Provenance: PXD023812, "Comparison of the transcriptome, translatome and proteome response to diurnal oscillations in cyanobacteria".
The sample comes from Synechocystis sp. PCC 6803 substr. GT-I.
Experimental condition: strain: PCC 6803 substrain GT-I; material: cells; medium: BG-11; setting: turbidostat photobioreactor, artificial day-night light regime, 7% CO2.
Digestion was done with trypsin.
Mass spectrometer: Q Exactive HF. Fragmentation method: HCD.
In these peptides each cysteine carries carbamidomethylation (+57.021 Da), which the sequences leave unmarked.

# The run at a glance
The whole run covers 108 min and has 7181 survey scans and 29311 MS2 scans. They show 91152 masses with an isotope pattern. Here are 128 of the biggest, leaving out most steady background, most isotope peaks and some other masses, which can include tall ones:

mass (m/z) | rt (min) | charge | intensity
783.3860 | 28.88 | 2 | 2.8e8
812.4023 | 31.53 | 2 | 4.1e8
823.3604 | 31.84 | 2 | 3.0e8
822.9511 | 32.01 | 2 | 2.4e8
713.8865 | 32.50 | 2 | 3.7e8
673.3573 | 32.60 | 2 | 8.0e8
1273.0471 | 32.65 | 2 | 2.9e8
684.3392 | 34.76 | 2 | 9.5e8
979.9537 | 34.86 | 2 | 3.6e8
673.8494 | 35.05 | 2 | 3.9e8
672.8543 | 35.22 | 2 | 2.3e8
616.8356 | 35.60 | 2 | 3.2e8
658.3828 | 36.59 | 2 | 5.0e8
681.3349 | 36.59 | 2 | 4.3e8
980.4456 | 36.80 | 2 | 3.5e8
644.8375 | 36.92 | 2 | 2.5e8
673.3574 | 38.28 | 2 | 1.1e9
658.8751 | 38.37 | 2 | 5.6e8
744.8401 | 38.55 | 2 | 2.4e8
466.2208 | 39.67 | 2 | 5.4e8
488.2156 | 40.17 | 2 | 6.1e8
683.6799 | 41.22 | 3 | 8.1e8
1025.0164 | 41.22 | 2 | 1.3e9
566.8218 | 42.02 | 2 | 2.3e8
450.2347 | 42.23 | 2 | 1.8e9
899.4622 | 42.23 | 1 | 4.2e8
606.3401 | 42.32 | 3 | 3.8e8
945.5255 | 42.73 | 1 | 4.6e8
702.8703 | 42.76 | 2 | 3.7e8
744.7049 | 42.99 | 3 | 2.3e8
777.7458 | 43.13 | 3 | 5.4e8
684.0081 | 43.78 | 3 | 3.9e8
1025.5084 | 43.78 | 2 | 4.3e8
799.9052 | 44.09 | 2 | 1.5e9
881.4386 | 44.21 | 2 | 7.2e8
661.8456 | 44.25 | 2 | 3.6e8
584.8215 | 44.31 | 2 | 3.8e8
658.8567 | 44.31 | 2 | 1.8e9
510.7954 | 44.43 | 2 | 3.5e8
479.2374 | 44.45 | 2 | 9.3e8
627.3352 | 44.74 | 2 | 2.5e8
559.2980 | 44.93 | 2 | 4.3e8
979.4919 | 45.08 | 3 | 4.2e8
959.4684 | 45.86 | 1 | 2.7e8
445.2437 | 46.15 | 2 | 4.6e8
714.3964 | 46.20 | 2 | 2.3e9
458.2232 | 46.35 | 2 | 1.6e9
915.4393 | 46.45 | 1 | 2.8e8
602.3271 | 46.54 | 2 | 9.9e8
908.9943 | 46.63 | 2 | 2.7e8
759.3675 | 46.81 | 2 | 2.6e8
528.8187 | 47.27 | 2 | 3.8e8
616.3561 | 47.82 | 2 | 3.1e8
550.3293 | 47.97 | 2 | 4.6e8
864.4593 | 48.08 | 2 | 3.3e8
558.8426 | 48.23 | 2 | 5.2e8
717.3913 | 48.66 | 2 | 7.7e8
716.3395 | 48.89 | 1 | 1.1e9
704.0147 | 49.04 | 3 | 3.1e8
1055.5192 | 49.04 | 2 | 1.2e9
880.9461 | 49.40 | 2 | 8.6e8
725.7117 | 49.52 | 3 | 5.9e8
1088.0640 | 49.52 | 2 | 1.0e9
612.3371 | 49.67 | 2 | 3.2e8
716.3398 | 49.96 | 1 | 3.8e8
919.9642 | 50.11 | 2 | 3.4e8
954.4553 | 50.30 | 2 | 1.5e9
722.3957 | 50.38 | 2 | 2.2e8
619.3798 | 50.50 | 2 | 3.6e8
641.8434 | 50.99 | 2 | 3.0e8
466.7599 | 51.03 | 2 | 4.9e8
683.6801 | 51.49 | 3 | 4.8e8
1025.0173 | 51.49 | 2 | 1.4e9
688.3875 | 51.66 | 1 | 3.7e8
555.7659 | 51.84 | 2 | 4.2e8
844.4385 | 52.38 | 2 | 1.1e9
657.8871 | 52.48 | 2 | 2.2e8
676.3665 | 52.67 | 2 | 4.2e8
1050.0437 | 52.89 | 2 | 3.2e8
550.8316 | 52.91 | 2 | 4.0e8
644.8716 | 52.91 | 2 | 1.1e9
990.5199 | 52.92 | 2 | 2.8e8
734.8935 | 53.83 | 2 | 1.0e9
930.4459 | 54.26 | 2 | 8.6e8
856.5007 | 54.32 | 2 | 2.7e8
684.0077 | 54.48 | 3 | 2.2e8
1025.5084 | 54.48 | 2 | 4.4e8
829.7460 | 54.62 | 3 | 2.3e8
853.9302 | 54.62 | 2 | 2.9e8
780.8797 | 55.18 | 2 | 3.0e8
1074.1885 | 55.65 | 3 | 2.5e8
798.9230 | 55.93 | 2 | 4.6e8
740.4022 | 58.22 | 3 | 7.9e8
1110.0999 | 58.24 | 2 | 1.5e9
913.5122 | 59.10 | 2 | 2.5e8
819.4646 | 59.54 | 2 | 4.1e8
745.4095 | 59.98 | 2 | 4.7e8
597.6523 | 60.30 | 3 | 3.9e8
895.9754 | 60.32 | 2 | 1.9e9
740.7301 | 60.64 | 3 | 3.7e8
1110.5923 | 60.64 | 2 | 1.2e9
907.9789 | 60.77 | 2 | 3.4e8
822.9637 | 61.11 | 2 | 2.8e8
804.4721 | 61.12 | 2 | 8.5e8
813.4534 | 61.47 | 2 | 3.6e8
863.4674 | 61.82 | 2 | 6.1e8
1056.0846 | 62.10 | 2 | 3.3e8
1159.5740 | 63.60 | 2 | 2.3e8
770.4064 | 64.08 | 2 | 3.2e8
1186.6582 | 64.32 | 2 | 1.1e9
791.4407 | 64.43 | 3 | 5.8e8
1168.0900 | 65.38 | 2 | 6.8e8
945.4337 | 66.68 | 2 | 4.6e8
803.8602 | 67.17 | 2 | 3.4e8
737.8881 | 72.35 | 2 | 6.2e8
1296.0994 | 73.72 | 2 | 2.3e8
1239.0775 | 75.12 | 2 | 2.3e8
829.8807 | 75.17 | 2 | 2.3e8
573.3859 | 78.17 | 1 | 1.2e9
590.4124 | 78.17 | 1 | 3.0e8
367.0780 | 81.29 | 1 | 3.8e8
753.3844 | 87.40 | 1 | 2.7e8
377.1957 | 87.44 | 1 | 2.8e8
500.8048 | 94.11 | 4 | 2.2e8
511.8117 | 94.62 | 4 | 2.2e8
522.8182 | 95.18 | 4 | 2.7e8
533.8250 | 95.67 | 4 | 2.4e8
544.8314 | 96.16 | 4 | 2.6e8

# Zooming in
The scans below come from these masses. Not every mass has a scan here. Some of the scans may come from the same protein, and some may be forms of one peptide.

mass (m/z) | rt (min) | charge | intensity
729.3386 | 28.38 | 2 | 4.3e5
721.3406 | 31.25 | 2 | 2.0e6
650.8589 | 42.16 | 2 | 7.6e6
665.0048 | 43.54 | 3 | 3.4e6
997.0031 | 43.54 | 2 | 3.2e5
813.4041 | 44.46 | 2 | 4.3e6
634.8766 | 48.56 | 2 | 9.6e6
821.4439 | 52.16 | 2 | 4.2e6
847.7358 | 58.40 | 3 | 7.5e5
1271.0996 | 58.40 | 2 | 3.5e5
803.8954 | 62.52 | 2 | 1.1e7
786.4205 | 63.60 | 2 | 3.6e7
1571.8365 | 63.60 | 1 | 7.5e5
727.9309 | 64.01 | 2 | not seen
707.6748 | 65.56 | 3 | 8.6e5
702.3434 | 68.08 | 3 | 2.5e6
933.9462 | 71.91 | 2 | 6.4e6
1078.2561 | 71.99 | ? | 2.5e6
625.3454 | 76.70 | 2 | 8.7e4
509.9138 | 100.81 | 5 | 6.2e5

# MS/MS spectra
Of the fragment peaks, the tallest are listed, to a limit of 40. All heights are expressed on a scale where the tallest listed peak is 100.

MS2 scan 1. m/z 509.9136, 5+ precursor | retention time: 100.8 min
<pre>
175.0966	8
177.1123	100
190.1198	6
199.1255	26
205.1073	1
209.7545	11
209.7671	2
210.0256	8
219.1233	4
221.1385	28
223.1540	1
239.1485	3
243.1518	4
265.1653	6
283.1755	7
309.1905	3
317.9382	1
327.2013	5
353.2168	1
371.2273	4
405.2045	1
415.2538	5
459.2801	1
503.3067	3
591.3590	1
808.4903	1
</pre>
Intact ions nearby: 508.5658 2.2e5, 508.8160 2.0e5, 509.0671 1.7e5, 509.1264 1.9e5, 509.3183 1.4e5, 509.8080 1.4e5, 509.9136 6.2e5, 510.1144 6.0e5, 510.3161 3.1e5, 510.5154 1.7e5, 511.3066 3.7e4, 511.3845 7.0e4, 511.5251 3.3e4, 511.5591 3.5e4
Marked peaks: no assignments
Peptide call: unknown

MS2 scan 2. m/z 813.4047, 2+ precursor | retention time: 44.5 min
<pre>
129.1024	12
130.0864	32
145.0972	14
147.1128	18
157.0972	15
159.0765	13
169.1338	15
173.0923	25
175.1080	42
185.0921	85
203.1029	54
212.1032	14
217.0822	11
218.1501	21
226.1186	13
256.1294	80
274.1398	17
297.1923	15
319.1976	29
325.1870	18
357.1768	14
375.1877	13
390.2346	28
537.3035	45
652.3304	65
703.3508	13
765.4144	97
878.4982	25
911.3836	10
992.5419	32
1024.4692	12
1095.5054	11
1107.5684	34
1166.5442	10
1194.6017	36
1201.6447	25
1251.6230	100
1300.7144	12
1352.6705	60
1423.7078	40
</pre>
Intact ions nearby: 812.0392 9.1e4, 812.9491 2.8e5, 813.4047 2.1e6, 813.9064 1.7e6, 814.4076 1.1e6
Marked peaks: 147.11: y1 +K | 218.15: y2 +A | 319.20: y3 +T | 390.23: y4 +A | 537.30: y5 +F | 652.33: y6 +D | 765.41: y7 +I | 878.50: y8 +I | 992.54: y9 +N | 1107.57: y10 +N[Deamidated] | 1194.60: y11 +S | 1251.62: y12 +G | 1352.67: y13 +T | 1423.71: y14 +A | 203.10: b2 +TT | 274.14: b3 +A | 375.19: b4 +T | 129.10: y1-18 | 130.09: y1-17 | 703.35: y14-18^2 | 185.09: b2-18 | 256.13: b3-18 | 357.18: b4-18 | 175.11: a2 | 145.10: TA-28 internal | 159.08: TG internal | 173.09: TA internal
Peptide call: TTATGSN[Deamidated]NIIDFATAK
Conf.: probable

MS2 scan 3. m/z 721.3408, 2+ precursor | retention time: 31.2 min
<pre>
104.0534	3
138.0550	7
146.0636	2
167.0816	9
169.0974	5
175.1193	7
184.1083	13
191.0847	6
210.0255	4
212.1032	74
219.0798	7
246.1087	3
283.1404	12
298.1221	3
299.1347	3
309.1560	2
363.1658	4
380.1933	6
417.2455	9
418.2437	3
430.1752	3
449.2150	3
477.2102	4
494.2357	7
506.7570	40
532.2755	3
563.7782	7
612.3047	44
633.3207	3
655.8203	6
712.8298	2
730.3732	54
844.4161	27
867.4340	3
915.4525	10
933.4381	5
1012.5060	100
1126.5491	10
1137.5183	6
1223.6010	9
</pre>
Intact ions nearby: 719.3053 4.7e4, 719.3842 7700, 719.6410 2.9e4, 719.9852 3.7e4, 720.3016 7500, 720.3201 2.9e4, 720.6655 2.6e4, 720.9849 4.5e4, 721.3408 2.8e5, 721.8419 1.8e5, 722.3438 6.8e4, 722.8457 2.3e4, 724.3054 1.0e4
Marked peaks: 175.12: y1 +R | 417.25: y3 +LE | 532.28: y4 +D | 633.32: y5 +T | 730.37: y6 +P | 844.42: y7 +N | 915.45: y8 +A | 1012.51: y9 +P | 506.76: y9^2 | 1126.55: y10 +N | 563.78: y10^2 | 1223.60: y11 +P | 612.30: y11^2 | 655.82: y12^2 +S | 219.08: b2 +MS | 430.18: b4 +PN | 298.12: b3-18 | 191.08: a2 | 712.83: p-17^2 | 169.10: PA internal | 184.11: PN-28 internal | 212.10: PN internal | 283.14: NPA internal | 299.13: SPN internal | 309.16: PNP internal | 380.19: PNPA internal | 494.24: PNPAN internal | 104.05: immonium M
Peptide call: MSPNPANPTDLER
Conf.: confident

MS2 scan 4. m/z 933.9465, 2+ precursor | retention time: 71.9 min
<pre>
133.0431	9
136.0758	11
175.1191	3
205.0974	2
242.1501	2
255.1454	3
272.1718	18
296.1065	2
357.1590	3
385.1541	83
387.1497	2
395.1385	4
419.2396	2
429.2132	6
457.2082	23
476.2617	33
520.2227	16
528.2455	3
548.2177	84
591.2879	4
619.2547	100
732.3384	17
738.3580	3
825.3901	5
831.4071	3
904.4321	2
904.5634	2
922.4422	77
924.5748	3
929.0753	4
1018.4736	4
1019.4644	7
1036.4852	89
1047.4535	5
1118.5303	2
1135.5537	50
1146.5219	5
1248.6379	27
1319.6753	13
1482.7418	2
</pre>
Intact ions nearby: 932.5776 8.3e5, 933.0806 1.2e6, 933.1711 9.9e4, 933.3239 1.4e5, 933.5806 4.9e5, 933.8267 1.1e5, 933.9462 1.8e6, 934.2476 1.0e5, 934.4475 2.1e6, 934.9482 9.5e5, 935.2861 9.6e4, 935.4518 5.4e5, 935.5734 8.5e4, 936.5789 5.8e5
Marked peaks: 175.12: y1 +R | 272.17: y2 +P | 419.24: y3 +F | 476.26: y4 +G | 591.29: y5 +D | 738.36: y6 +F | 825.39: y7 +S | 922.44: y8 +P | 1036.49: y9 +N | 1135.55: y10 +V | 1248.64: y11 +L | 1319.68: y12 +A | 1482.74: y13 +Y | 385.15: b3 +[Gln->pyro-Glu]-QLC | 548.22: b4 +Y | 619.25: b5 +A | 732.34: b6 +L | 831.41: b7 +V | 255.15: y2-17 | 904.43: y8-18 | 1018.47: y9-18 | 1019.46: y9-17 | 1118.53: y10-17 | 357.16: a3 | 520.22: a4 | 205.10: GF internal | 395.14: CYA internal | 133.04: immonium C(cam) | 136.08: immonium Y
Peptide call: [Gln->pyro-Glu]-QLCYALVNPSFDGFPR
Conf.: confident

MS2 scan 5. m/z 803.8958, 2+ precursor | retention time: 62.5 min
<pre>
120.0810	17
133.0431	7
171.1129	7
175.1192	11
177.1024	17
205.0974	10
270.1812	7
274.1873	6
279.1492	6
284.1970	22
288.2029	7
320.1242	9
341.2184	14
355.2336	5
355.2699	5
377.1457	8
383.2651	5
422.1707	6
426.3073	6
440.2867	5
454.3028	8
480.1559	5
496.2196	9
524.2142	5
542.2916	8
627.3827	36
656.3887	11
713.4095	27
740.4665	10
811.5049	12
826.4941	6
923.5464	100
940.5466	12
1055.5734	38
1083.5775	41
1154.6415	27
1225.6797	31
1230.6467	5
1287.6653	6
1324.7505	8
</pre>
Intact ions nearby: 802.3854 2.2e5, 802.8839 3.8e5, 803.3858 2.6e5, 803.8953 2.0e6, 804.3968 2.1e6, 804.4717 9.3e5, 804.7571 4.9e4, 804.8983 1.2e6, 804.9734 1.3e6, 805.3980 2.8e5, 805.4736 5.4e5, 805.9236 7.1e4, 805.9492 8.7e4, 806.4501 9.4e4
Marked peaks: 175.12: y1 +R | 274.19: y2 +V | 656.39: y5 +PWV | 713.41: y6 +G | 826.49: y7 +L | 923.55: y8 +P | 1083.58: y9 +C | 542.29: y9^2 | 1230.65: y10 +F | 1287.67: y11 +G | 205.10: b2 +GF | 320.12: b3 +D | 377.15: b4 +G | 524.21: b5 +F | 177.10: a2 | 496.22: a5 | 480.16: DGFC internal | 120.08: immonium F | 133.04: immonium C(cam)
Peptide call: GFDGFCPLGPWVVR
Conf.: confident
Likely interfering peptide: LGIVAVDEAIPLELR (2+, m/z 804.47): 171.11: b2 | 284.20: b3 | 288.20: y2 | 383.27: b4 | 454.30: b5 | 627.38: y5 | 740.47: y6 | 811.50: y7 | 940.55: y8 | 1055.57: y9 | 1154.64: y10 | 1225.68: y11 | 1324.75: y12

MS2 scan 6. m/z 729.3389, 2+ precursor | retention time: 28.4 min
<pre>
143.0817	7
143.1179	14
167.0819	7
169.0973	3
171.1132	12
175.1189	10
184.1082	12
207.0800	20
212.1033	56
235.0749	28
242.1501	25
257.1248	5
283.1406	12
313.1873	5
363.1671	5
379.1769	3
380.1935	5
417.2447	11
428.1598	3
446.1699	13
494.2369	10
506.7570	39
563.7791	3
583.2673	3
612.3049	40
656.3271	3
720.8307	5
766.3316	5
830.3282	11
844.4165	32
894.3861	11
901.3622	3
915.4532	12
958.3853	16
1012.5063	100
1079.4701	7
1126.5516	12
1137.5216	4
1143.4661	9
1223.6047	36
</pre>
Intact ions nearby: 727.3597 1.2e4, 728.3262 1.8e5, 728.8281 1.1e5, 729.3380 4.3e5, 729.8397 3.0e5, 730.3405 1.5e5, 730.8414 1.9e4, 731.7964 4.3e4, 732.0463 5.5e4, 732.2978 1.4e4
Compared with scan 3, the neutral mass is about 16.00 Da heavier. Shared peaks include that scan's y7, y8, y9, y9^2, y10, y10^2, y11 and y11^2. Shifted by that mass: that scan's b2 to 235.07, b4 to 446.17.
Marked peaks: 175.12: y1 +R | 417.24: y3 +LE | 844.42: y7 | 915.45: y8 +A | 1012.51: y9 +P | 506.76: y9^2 | 1126.55: y10 +N | 563.78: y10^2 | 1223.60: y11 +P | 612.30: y11^2 | 235.07: b2 +M[Oxidation]S | 446.17: b4 +PN | 428.16: b4-18 | 207.08: a2 | 720.83: p-17^2 | 169.10: PA internal | 184.11: PN-28 internal | 212.10: PN internal | 283.14: NPA internal | 380.19: PNPA internal | 494.24: PNPAN internal
Peptide call: M[Oxidation]SPNPANPTDLER
Conf.: confident
Likely interfering peptide: GIAAGQGASCGFGM[Oxidation]R (2+, m/z 728.33): 171.11: b2 | 242.15: b3 | 313.19: b4 | 379.18: y3 | 583.27: y5 | 830.33: y7 | 901.36: y8 | 958.39: y9 | 1143.47: y11

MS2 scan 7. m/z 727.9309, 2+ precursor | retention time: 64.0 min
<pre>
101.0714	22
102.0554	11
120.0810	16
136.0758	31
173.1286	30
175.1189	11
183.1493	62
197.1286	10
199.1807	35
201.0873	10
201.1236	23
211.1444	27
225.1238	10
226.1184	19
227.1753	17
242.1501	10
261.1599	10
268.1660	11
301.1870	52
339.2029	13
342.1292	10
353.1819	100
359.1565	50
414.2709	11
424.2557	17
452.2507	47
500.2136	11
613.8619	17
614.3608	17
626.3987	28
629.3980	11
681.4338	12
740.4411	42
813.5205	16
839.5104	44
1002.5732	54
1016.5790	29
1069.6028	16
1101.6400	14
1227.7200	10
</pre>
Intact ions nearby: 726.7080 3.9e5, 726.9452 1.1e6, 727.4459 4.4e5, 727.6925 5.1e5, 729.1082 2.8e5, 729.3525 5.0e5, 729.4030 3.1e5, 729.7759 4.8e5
Marked peaks: 629.40: y6 | 813.52: y8 +AL | 201.12: b2 +TV | 173.13: a2 | 101.07: immonium Q | 102.06: immonium E
Peptide call: TVAEQLALAIANLK
Conf.: possible

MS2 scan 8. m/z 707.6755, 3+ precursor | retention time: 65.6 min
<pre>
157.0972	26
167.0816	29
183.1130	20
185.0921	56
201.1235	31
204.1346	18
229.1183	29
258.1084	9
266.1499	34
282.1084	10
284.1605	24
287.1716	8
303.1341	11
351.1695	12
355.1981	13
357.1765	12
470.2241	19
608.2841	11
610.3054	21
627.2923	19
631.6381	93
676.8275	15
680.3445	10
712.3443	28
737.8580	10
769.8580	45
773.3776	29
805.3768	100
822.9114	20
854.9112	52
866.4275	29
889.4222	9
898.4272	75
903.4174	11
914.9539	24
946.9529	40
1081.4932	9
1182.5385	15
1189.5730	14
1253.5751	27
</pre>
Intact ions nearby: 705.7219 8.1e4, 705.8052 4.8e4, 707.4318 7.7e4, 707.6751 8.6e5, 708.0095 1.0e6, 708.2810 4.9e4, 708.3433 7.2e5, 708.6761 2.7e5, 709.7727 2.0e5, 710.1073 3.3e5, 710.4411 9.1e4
Marked peaks: 204.13: y2 +GK | 351.17: y3 +M[Oxidation] | 608.28: y5 +WA | 1081.49: y9 | 1182.54: y10 +T | 1253.58: y11 +A | 627.29: y11^2 | 676.83: y12^2 +V | 712.34: y13^2 +A | 769.86: y14^2 +D | 805.38: y15^2 +A | 854.91: y16^2 +V | 898.43: y17^2 +S | 946.95: y18^2 +P | 631.64: y18^3 | 229.12: b2 +LD | 287.17: y3-64 | 1189.57: y11-64 | 680.34: y13-64^2 | 737.86: y14-64^2 | 773.38: y15-64^2 | 822.91: y16-64^2 | 866.43: y17-64^2 | 889.42: y17-18^2 | 914.95: y18-64^2 | 201.12: a2 | 157.10: PS-28 internal | 167.08: PS-18 internal | 185.09: PS internal | 258.11: ADA internal | 266.15: PSV-18 internal | 284.16: PSV internal | 355.20: PSVA internal | 357.18: VADA internal | 470.22: PSVAD internal
Peptide call: LDPSVADAVATAMRDWAM[Oxidation]GK
Conf.: confident

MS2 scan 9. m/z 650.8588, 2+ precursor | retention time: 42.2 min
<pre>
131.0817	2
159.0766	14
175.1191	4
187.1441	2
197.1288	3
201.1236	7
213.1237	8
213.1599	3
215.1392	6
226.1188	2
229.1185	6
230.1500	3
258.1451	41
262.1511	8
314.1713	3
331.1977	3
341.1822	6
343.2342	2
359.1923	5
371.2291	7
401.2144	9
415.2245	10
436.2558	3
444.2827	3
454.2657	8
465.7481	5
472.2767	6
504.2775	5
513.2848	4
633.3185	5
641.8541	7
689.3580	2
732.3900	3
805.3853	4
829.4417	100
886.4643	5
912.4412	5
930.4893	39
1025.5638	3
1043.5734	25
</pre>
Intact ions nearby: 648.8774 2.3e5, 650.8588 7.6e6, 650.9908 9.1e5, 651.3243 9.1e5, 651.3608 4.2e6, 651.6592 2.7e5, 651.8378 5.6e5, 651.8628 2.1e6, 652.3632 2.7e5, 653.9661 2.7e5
Marked peaks: 175.12: y1 +R | 262.15: y2 +S | 504.28: y4 +LE | 633.32: y5 +E | 732.39: y6 +V | 829.44: y7 +P | 415.22: y7^2 | 930.49: y8 +T | 465.75: y8^2 | 1043.57: y9 +L | 159.08: b2 +TG | 258.15: b3 +V | 371.23: b4 +L | 472.28: b5 +T | 1025.56: y9-18 | 513.28: y9-18^2 | 454.27: b5-18 | 131.08: a2 | 230.15: a3 | 343.23: a4 | 444.28: a5 | 641.85: p-18^2 | 187.14: LT-28 internal | 197.13: PV internal | 201.12: VE-28 internal | 213.16: VL internal | 215.14: LT internal | 229.12: VE internal
Peptide call: TGVLTPVELESR
Conf.: confident

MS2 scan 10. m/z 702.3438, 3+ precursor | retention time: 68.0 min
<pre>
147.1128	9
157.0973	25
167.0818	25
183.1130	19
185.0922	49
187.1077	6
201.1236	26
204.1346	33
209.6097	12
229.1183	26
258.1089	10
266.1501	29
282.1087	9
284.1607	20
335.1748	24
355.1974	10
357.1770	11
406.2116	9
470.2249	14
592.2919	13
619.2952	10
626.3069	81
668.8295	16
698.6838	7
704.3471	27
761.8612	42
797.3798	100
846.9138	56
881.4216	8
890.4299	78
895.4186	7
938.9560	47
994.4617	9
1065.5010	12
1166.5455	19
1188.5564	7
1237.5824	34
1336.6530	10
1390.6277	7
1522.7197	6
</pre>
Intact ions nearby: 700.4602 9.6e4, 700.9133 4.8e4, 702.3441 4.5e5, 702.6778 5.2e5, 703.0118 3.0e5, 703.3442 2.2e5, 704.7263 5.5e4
Compared with scan 8, this peptide measures about 16.00 Da lighter. Shared peaks include scan 8's b2 and y2. Shifted by that mass: that scan's y3 to 335.17, y5 to 592.29, y9 to 1065.50, y10 to 1166.55, y11 to 1237.58.
Marked peaks: 147.11: y1 +K | 204.13: y2 +G | 335.17: y3 +M | 406.21: y4 +A | 592.29: y5 +W | 994.46: y8 +MRD | 1065.50: y9 +A | 1166.55: y10 +T | 1237.58: y11 +A | 619.30: y11^2 | 1336.65: y12 +V | 668.83: y12^2 | 704.35: y13^2 +A | 1522.72: y14 +D | 761.86: y14^2 | 797.38: y15^2 +A | 846.91: y16^2 +V | 890.43: y17^2 +S | 938.96: y18^2 +P | 626.31: y18^3 | 229.12: b2 +LD | 187.11: y2-17 | 881.42: y17-18^2 | 201.12: a2 | 157.10: PS-28 internal | 167.08: PS-18 internal | 185.09: PS internal | 258.11: ADA internal | 266.15: PSV-18 internal | 284.16: PSV internal | 355.20: PSVA internal | 357.18: VADA internal | 470.22: PSVAD internal
Peptide call: LDPSVADAVATAMRDWAMGK
Conf.: confident

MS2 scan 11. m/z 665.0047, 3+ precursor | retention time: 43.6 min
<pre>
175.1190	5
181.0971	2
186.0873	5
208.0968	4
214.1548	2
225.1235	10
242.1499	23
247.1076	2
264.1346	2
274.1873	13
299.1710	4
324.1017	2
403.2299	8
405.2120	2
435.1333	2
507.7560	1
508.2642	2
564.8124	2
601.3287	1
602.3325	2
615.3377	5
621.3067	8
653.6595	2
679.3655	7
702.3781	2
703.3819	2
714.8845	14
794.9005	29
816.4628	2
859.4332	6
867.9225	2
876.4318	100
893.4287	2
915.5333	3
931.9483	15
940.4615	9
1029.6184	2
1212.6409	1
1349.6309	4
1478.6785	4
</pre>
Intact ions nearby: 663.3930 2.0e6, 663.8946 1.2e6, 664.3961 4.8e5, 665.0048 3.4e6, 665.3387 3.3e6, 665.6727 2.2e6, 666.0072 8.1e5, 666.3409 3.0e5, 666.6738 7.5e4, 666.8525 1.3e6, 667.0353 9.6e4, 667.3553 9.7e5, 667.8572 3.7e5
Marked peaks: 175.12: y1 +R | 274.19: y2 +V | 403.23: y3 +E | 859.43: y7 | 564.81: y9^2 +LR | 615.34: y10^2 +T | 679.37: y11^2 +Q | 714.88: y12^2 +A | 794.90: y13^2 +C | 876.43: y14^2 +Y | 940.46: y15^2 +Q | 242.15: b2 +LQ | 405.21: b3 +Y | 1212.64: y10-17 | 867.92: y14-17^2 | 931.95: y15-17^2 | 225.12: b2-17 | 214.15: a2 | 324.10: YC internal
Peptide call: LQYCAQTLRPLMDEVR
Conf.: confident

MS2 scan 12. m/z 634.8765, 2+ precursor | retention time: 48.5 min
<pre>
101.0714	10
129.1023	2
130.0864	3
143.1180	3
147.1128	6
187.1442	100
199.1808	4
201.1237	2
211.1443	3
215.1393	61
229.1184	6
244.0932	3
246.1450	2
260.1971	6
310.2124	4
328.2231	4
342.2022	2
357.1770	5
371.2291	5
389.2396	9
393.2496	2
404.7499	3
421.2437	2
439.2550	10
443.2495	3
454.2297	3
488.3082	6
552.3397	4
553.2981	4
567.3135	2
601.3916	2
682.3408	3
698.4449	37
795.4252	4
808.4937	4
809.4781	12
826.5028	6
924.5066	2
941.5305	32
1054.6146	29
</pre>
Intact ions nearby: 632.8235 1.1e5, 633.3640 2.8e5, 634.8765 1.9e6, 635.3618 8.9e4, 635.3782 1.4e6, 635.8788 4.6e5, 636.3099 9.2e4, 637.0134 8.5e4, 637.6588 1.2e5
Marked peaks: 147.11: y1 +K | 260.20: y2 +I | 389.24: y3 +E | 488.31: y4 +V | 601.39: y5 +L | 698.44: y6 +P | 826.50: y7 +Q | 941.53: y8 +D | 1054.61: y9 +I | 215.14: b2 +TL | 328.22: b3 +I | 443.25: b4 +D | 129.10: y1-18 | 130.09: y1-17 | 371.23: y3-18 | 808.49: y7-18 | 809.48: y7-17 | 404.75: y7-18^2 | 924.51: y8-17 | 310.21: b3-18 | 553.30: b5-18 | 187.14: a2 | 201.12: ID-28 internal | 211.14: PL internal | 229.12: ID internal | 244.09: DQ internal | 342.20: LID internal | 357.18: IDQ internal | 439.26: PLVE internal | 454.23: IDQP internal | 552.34: PLVEI internal | 101.07: immonium Q
Peptide call: TLIDQPLVEIK
Conf.: confident

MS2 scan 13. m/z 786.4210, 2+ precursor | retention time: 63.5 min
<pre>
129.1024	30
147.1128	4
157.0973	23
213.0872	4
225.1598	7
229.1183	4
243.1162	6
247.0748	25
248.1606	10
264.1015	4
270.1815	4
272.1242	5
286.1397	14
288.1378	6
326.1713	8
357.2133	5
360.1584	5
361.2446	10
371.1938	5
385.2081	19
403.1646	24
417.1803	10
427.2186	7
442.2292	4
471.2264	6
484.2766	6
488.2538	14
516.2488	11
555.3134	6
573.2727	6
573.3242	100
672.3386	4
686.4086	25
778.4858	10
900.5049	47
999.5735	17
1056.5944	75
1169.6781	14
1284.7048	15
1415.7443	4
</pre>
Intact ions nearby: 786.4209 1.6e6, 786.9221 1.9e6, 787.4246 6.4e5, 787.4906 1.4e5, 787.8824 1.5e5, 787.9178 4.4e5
Marked peaks: 147.11: y1 +K | 248.16: y2 +T | 361.24: y3 +L | 573.32: y5 +PD | 686.41: y6 +L | 900.50: y8 +DV | 999.57: y9 +V | 1056.59: y10 +G | 1169.68: y11 +L | 1284.70: y12 +D | 1415.74: y13 +M | 157.10: b2 +GV | 288.14: b3 +M | 403.16: b4 +D | 516.25: b5 +L | 573.27: b6 +G | 672.34: b7 +V | 555.31: y5-18 | 129.10: a2 | 488.25: a5 | 213.09: PD internal | 229.12: DL internal | 247.07: MD internal | 270.18: LGV internal | 272.12: GVD internal | 286.14: DLG internal | 326.17: LPD internal | 360.16: MDL internal | 371.19: GVDV internal | 385.21: DLGV internal | 417.18: MDLG internal | 427.22: PDLT internal
Peptide call: GVMDLGVDVLPDLTK
Conf.: confident

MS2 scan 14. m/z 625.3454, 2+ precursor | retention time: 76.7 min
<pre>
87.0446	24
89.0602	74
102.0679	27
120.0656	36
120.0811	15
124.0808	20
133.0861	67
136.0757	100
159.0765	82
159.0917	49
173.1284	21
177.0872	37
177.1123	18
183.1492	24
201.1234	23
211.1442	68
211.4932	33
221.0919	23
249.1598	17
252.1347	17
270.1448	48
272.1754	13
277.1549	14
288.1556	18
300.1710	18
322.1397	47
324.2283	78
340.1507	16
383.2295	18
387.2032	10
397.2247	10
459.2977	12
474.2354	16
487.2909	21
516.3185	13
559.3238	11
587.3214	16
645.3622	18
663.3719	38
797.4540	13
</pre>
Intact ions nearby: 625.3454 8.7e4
Marked peaks: 120.07: y1 +T | 177.09: y2 +G | 340.15: y3 +Y | 663.37: y6 +PLL | 201.12: b2 +LS | 288.16: b3 +S | 587.32: b5 +LW | 797.45: b7 +PL | 159.08: y2-18 | 322.14: y3-18 | 645.36: y6-18 | 270.14: b3-18 | 383.23: b4-18 | 173.13: a2 | 559.32: a5 | 183.15: PL-28 internal | 211.14: PL internal | 221.09: YG internal | 249.16: LY-28 internal | 272.18: LW-28 internal | 277.15: LY internal | 300.17: LW internal | 324.23: PLL internal | 387.20: SLW internal | 397.22: LWP internal | 474.24: SSLW internal | 487.29: PLLY internal | 136.08: immonium Y | 159.09: immonium W
Peptide call: LSSLWPLLYGT
Conf.: confident

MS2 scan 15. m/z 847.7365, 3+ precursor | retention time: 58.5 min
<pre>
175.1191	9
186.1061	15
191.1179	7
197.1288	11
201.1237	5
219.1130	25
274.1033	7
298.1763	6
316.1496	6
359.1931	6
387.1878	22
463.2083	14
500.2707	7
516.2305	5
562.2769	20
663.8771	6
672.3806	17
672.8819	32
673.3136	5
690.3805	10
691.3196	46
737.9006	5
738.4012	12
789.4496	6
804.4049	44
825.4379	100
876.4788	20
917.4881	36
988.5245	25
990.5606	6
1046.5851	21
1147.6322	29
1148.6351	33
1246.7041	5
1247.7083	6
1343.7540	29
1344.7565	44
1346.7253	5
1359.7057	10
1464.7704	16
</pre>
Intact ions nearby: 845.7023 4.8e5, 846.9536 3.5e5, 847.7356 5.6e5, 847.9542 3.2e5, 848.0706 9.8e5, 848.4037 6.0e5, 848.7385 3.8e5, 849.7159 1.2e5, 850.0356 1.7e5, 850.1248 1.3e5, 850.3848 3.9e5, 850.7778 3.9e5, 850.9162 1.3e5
Marked peaks: 175.12: y1 +R | 463.21: y3 +CQ | 562.28: y4 +V | 691.32: y5 +E | 804.40: y6 +I | 917.49: y7 +L | 988.52: y8 +A | 201.12: b2 +IS | 316.15: b3 +D | 387.19: b4 +A | 500.27: b5 +I | 673.31: y5-18 | 359.19: a4 | 274.10: SDA internal
Peptide call: ISDAIEDGTFFDNQALIEVCQR
Conf.: confident

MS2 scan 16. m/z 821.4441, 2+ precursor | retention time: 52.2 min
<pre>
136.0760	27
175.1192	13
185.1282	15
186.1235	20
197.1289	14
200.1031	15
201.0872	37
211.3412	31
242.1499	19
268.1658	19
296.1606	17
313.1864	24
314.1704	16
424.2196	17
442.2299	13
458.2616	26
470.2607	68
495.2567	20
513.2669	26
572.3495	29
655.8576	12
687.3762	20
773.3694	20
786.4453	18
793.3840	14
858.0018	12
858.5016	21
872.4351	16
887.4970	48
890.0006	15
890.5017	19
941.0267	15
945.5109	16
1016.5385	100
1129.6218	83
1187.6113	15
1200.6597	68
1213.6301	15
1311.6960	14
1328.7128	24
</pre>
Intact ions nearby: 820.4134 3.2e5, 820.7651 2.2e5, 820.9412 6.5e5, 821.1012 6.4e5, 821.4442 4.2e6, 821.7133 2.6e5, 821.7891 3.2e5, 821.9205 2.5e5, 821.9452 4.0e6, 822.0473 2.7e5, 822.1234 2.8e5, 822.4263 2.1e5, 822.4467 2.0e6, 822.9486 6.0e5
Marked peaks: 175.12: y1 +R | 572.35: y5 | 687.38: y6 +D | 786.45: y7 +V | 887.50: y8 +T | 1016.54: y9 +E | 1129.62: y10 +I | 1200.66: y11 +A | 1328.71: y12 +Q | 201.09: b2 +EA | 314.17: b3 +I | 442.23: b4 +Q | 513.27: b5 +A | 1311.70: y12-17 | 655.86: y12-18^2 | 296.16: b3-18 | 424.22: b4-18 | 495.26: b5-18 | 185.13: AI internal | 200.10: QA internal | 242.15: IQ internal | 313.19: AIQ internal
Peptide call: EAIQAIETVDLNLGR
Conf.: confident

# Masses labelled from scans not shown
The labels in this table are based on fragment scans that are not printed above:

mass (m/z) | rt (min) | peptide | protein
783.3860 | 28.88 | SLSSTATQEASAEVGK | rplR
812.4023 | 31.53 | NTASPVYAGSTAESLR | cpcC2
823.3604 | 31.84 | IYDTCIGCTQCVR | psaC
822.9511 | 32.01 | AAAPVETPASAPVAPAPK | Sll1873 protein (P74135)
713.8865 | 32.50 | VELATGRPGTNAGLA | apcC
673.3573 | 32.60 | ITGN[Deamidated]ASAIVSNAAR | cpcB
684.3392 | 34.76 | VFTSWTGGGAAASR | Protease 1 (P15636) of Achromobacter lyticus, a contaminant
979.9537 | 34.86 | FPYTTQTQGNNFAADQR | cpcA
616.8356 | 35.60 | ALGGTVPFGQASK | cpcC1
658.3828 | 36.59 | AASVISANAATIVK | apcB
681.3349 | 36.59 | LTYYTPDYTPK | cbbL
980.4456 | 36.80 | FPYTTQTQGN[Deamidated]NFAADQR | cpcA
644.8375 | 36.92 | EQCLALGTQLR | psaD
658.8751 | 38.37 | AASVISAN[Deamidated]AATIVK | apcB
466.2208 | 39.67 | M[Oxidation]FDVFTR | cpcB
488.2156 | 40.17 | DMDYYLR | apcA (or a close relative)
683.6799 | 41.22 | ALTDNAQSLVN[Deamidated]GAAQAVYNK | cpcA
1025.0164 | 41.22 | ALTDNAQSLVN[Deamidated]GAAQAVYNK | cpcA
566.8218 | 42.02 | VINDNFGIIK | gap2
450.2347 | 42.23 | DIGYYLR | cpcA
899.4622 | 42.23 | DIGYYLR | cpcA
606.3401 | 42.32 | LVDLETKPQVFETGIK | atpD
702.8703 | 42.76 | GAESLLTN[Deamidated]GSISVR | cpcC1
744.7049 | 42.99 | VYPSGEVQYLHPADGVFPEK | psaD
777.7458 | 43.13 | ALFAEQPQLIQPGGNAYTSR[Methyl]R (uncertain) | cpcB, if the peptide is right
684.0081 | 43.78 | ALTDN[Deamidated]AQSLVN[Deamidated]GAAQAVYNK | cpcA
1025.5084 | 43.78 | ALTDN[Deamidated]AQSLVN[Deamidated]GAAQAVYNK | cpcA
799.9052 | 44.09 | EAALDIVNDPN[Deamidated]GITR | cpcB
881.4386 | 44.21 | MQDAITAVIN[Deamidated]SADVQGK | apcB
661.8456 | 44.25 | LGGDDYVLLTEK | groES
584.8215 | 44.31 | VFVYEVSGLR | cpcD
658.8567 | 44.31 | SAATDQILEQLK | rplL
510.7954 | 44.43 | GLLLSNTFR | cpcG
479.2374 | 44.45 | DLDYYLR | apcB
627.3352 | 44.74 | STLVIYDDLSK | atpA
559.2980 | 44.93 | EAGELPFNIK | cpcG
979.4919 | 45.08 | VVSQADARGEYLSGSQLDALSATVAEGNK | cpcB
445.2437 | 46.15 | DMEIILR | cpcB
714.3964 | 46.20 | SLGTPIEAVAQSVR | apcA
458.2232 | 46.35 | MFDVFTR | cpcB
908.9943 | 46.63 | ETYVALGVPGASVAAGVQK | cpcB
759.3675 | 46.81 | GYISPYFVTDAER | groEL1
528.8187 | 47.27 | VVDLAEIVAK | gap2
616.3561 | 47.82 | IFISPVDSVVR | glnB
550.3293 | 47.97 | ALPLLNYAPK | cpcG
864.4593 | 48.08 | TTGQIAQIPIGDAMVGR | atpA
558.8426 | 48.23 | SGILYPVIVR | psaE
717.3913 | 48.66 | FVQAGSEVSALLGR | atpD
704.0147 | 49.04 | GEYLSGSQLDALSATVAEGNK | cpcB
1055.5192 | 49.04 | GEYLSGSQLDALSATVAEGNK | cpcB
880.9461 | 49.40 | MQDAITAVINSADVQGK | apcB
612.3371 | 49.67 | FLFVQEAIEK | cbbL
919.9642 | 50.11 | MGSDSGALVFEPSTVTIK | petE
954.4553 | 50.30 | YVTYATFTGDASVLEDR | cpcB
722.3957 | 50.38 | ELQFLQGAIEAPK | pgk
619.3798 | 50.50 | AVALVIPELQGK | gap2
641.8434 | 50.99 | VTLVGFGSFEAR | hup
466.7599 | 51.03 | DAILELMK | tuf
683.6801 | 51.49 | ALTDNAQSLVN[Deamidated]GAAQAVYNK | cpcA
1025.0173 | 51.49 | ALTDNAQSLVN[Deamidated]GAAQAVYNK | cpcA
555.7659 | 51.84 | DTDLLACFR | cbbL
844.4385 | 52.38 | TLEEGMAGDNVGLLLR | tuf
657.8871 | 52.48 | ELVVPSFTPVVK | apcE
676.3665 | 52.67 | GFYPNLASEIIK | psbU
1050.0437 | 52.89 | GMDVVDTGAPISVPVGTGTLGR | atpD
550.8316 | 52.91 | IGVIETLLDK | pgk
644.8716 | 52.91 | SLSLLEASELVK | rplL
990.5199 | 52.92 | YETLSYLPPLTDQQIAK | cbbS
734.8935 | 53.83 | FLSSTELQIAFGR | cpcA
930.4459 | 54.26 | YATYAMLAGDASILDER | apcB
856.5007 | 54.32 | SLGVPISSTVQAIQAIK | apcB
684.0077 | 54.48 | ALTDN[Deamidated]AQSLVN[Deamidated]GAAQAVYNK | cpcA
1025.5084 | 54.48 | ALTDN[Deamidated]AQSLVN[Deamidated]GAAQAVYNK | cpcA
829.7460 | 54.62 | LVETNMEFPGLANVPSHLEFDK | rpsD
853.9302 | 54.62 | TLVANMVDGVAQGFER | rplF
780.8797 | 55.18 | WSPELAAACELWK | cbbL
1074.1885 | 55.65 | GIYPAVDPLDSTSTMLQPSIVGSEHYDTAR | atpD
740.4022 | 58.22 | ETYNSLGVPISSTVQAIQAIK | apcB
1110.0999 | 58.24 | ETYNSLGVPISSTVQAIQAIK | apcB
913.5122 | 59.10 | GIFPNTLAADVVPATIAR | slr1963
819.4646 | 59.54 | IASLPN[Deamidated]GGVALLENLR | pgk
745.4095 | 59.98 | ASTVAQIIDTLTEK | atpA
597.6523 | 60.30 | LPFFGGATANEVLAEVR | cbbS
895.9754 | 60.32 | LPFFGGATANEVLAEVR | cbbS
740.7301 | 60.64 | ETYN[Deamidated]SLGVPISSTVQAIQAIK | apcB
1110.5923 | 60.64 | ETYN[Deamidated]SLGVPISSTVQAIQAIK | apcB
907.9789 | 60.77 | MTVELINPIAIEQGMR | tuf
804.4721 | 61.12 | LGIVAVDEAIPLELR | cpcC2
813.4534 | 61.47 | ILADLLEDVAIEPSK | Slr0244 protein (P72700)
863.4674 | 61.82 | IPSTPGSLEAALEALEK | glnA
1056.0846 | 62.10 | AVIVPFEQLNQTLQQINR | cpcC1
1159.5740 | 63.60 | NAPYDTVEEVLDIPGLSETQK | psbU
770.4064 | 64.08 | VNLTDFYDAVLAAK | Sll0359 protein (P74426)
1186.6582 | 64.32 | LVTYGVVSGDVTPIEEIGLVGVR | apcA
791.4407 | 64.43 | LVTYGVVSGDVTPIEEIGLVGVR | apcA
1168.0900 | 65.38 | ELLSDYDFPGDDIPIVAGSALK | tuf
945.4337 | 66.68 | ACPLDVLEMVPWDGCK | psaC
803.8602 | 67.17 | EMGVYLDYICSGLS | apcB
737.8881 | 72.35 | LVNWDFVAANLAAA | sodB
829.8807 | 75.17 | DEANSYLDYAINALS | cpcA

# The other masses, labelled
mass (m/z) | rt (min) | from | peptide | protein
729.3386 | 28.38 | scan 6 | M[Oxidation]SPNPANPTDLER | ndhK1
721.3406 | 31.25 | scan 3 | MSPNPANPTDLER | ndhK1
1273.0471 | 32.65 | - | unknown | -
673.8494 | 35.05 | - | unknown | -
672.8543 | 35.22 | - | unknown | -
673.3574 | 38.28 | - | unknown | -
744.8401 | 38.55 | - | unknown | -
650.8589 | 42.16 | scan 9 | TGVLTPVELESR | glnN
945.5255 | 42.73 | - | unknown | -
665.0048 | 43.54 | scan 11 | LQYCAQTLRPLMDEVR | glnN
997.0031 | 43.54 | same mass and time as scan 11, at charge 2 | LQYCAQTLRPLMDEVR | glnN
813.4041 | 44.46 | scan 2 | TTATGSN[Deamidated]NIIDFATAK | sll0982
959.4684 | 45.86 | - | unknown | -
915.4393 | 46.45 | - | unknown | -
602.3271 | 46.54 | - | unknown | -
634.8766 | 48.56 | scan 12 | TLIDQPLVEIK | gpmI
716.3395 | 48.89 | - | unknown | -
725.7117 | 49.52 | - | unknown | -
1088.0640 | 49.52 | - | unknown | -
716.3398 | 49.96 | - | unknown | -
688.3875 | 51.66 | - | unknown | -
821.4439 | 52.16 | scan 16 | EAIQAIETVDLNLGR | gpmI
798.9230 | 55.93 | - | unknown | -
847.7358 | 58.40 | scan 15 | ISDAIEDGTFFDNQALIEVCQR | gpmI
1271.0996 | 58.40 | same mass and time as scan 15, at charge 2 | ISDAIEDGTFFDNQALIEVCQR | gpmI
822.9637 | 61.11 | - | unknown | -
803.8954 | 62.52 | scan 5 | GFDGFCPLGPWVVR | hpcE
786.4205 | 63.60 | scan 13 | GVMDLGVDVLPDLTK | glnN
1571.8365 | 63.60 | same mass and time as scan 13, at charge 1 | GVMDLGVDVLPDLTK | glnN
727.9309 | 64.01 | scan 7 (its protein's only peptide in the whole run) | TVAEQLALAIANLK (uncertain) | Slr0302 protein (Q55906), if the peptide is right (rests on one peptide)
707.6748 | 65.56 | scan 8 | LDPSVADAVATAMRDWAM[Oxidation]GK | glnN
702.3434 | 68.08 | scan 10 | LDPSVADAVATAMRDWAMGK | glnN
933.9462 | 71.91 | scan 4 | [Gln->pyro-Glu]-QLCYALVNPSFDGFPR | gpmI
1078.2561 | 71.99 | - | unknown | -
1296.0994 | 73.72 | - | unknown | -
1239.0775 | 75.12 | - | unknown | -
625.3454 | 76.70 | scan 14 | LSSLWPLLYGT | ndhK1
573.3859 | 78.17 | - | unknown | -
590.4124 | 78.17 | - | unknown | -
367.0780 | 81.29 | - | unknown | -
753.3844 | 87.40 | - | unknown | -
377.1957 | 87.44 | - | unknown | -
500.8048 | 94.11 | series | likely an ethoxylated polymer, in a series 44.026 Da apart in neutral mass | -
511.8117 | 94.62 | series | likely an ethoxylated polymer, in a series 44.026 Da apart in neutral mass | -
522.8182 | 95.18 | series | likely an ethoxylated polymer, in a series 44.026 Da apart in neutral mass | -
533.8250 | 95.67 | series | likely an ethoxylated polymer, in a series 44.026 Da apart in neutral mass | -
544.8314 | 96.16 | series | likely an ethoxylated polymer, in a series 44.026 Da apart in neutral mass | -
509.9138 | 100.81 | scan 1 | unknown | -

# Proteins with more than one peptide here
- Scans 3, 6 and 14: 2 peptides of NAD(P)H-quinone oxidoreductase subunit K 1 (ndhK1, P19050). These scans cover residues 1-13 and 50-60 of its 248 residues.
- Scans 4, 12, 15 and 16: 4 peptides of 2,3-bisphosphoglycerate-independent phosphoglycerate mutase (gpmI, P74507). These scans cover residues 85-106, 264-279, 408-422 and 512-522 of its 532 residues.
- Scans 8, 9, 10, 11 and 13: 4 peptides of Glutamate--ammonia ligase (glnN, P77970). These scans cover residues 64-83, 442-456, 581-592 and 682-697 of its 724 residues.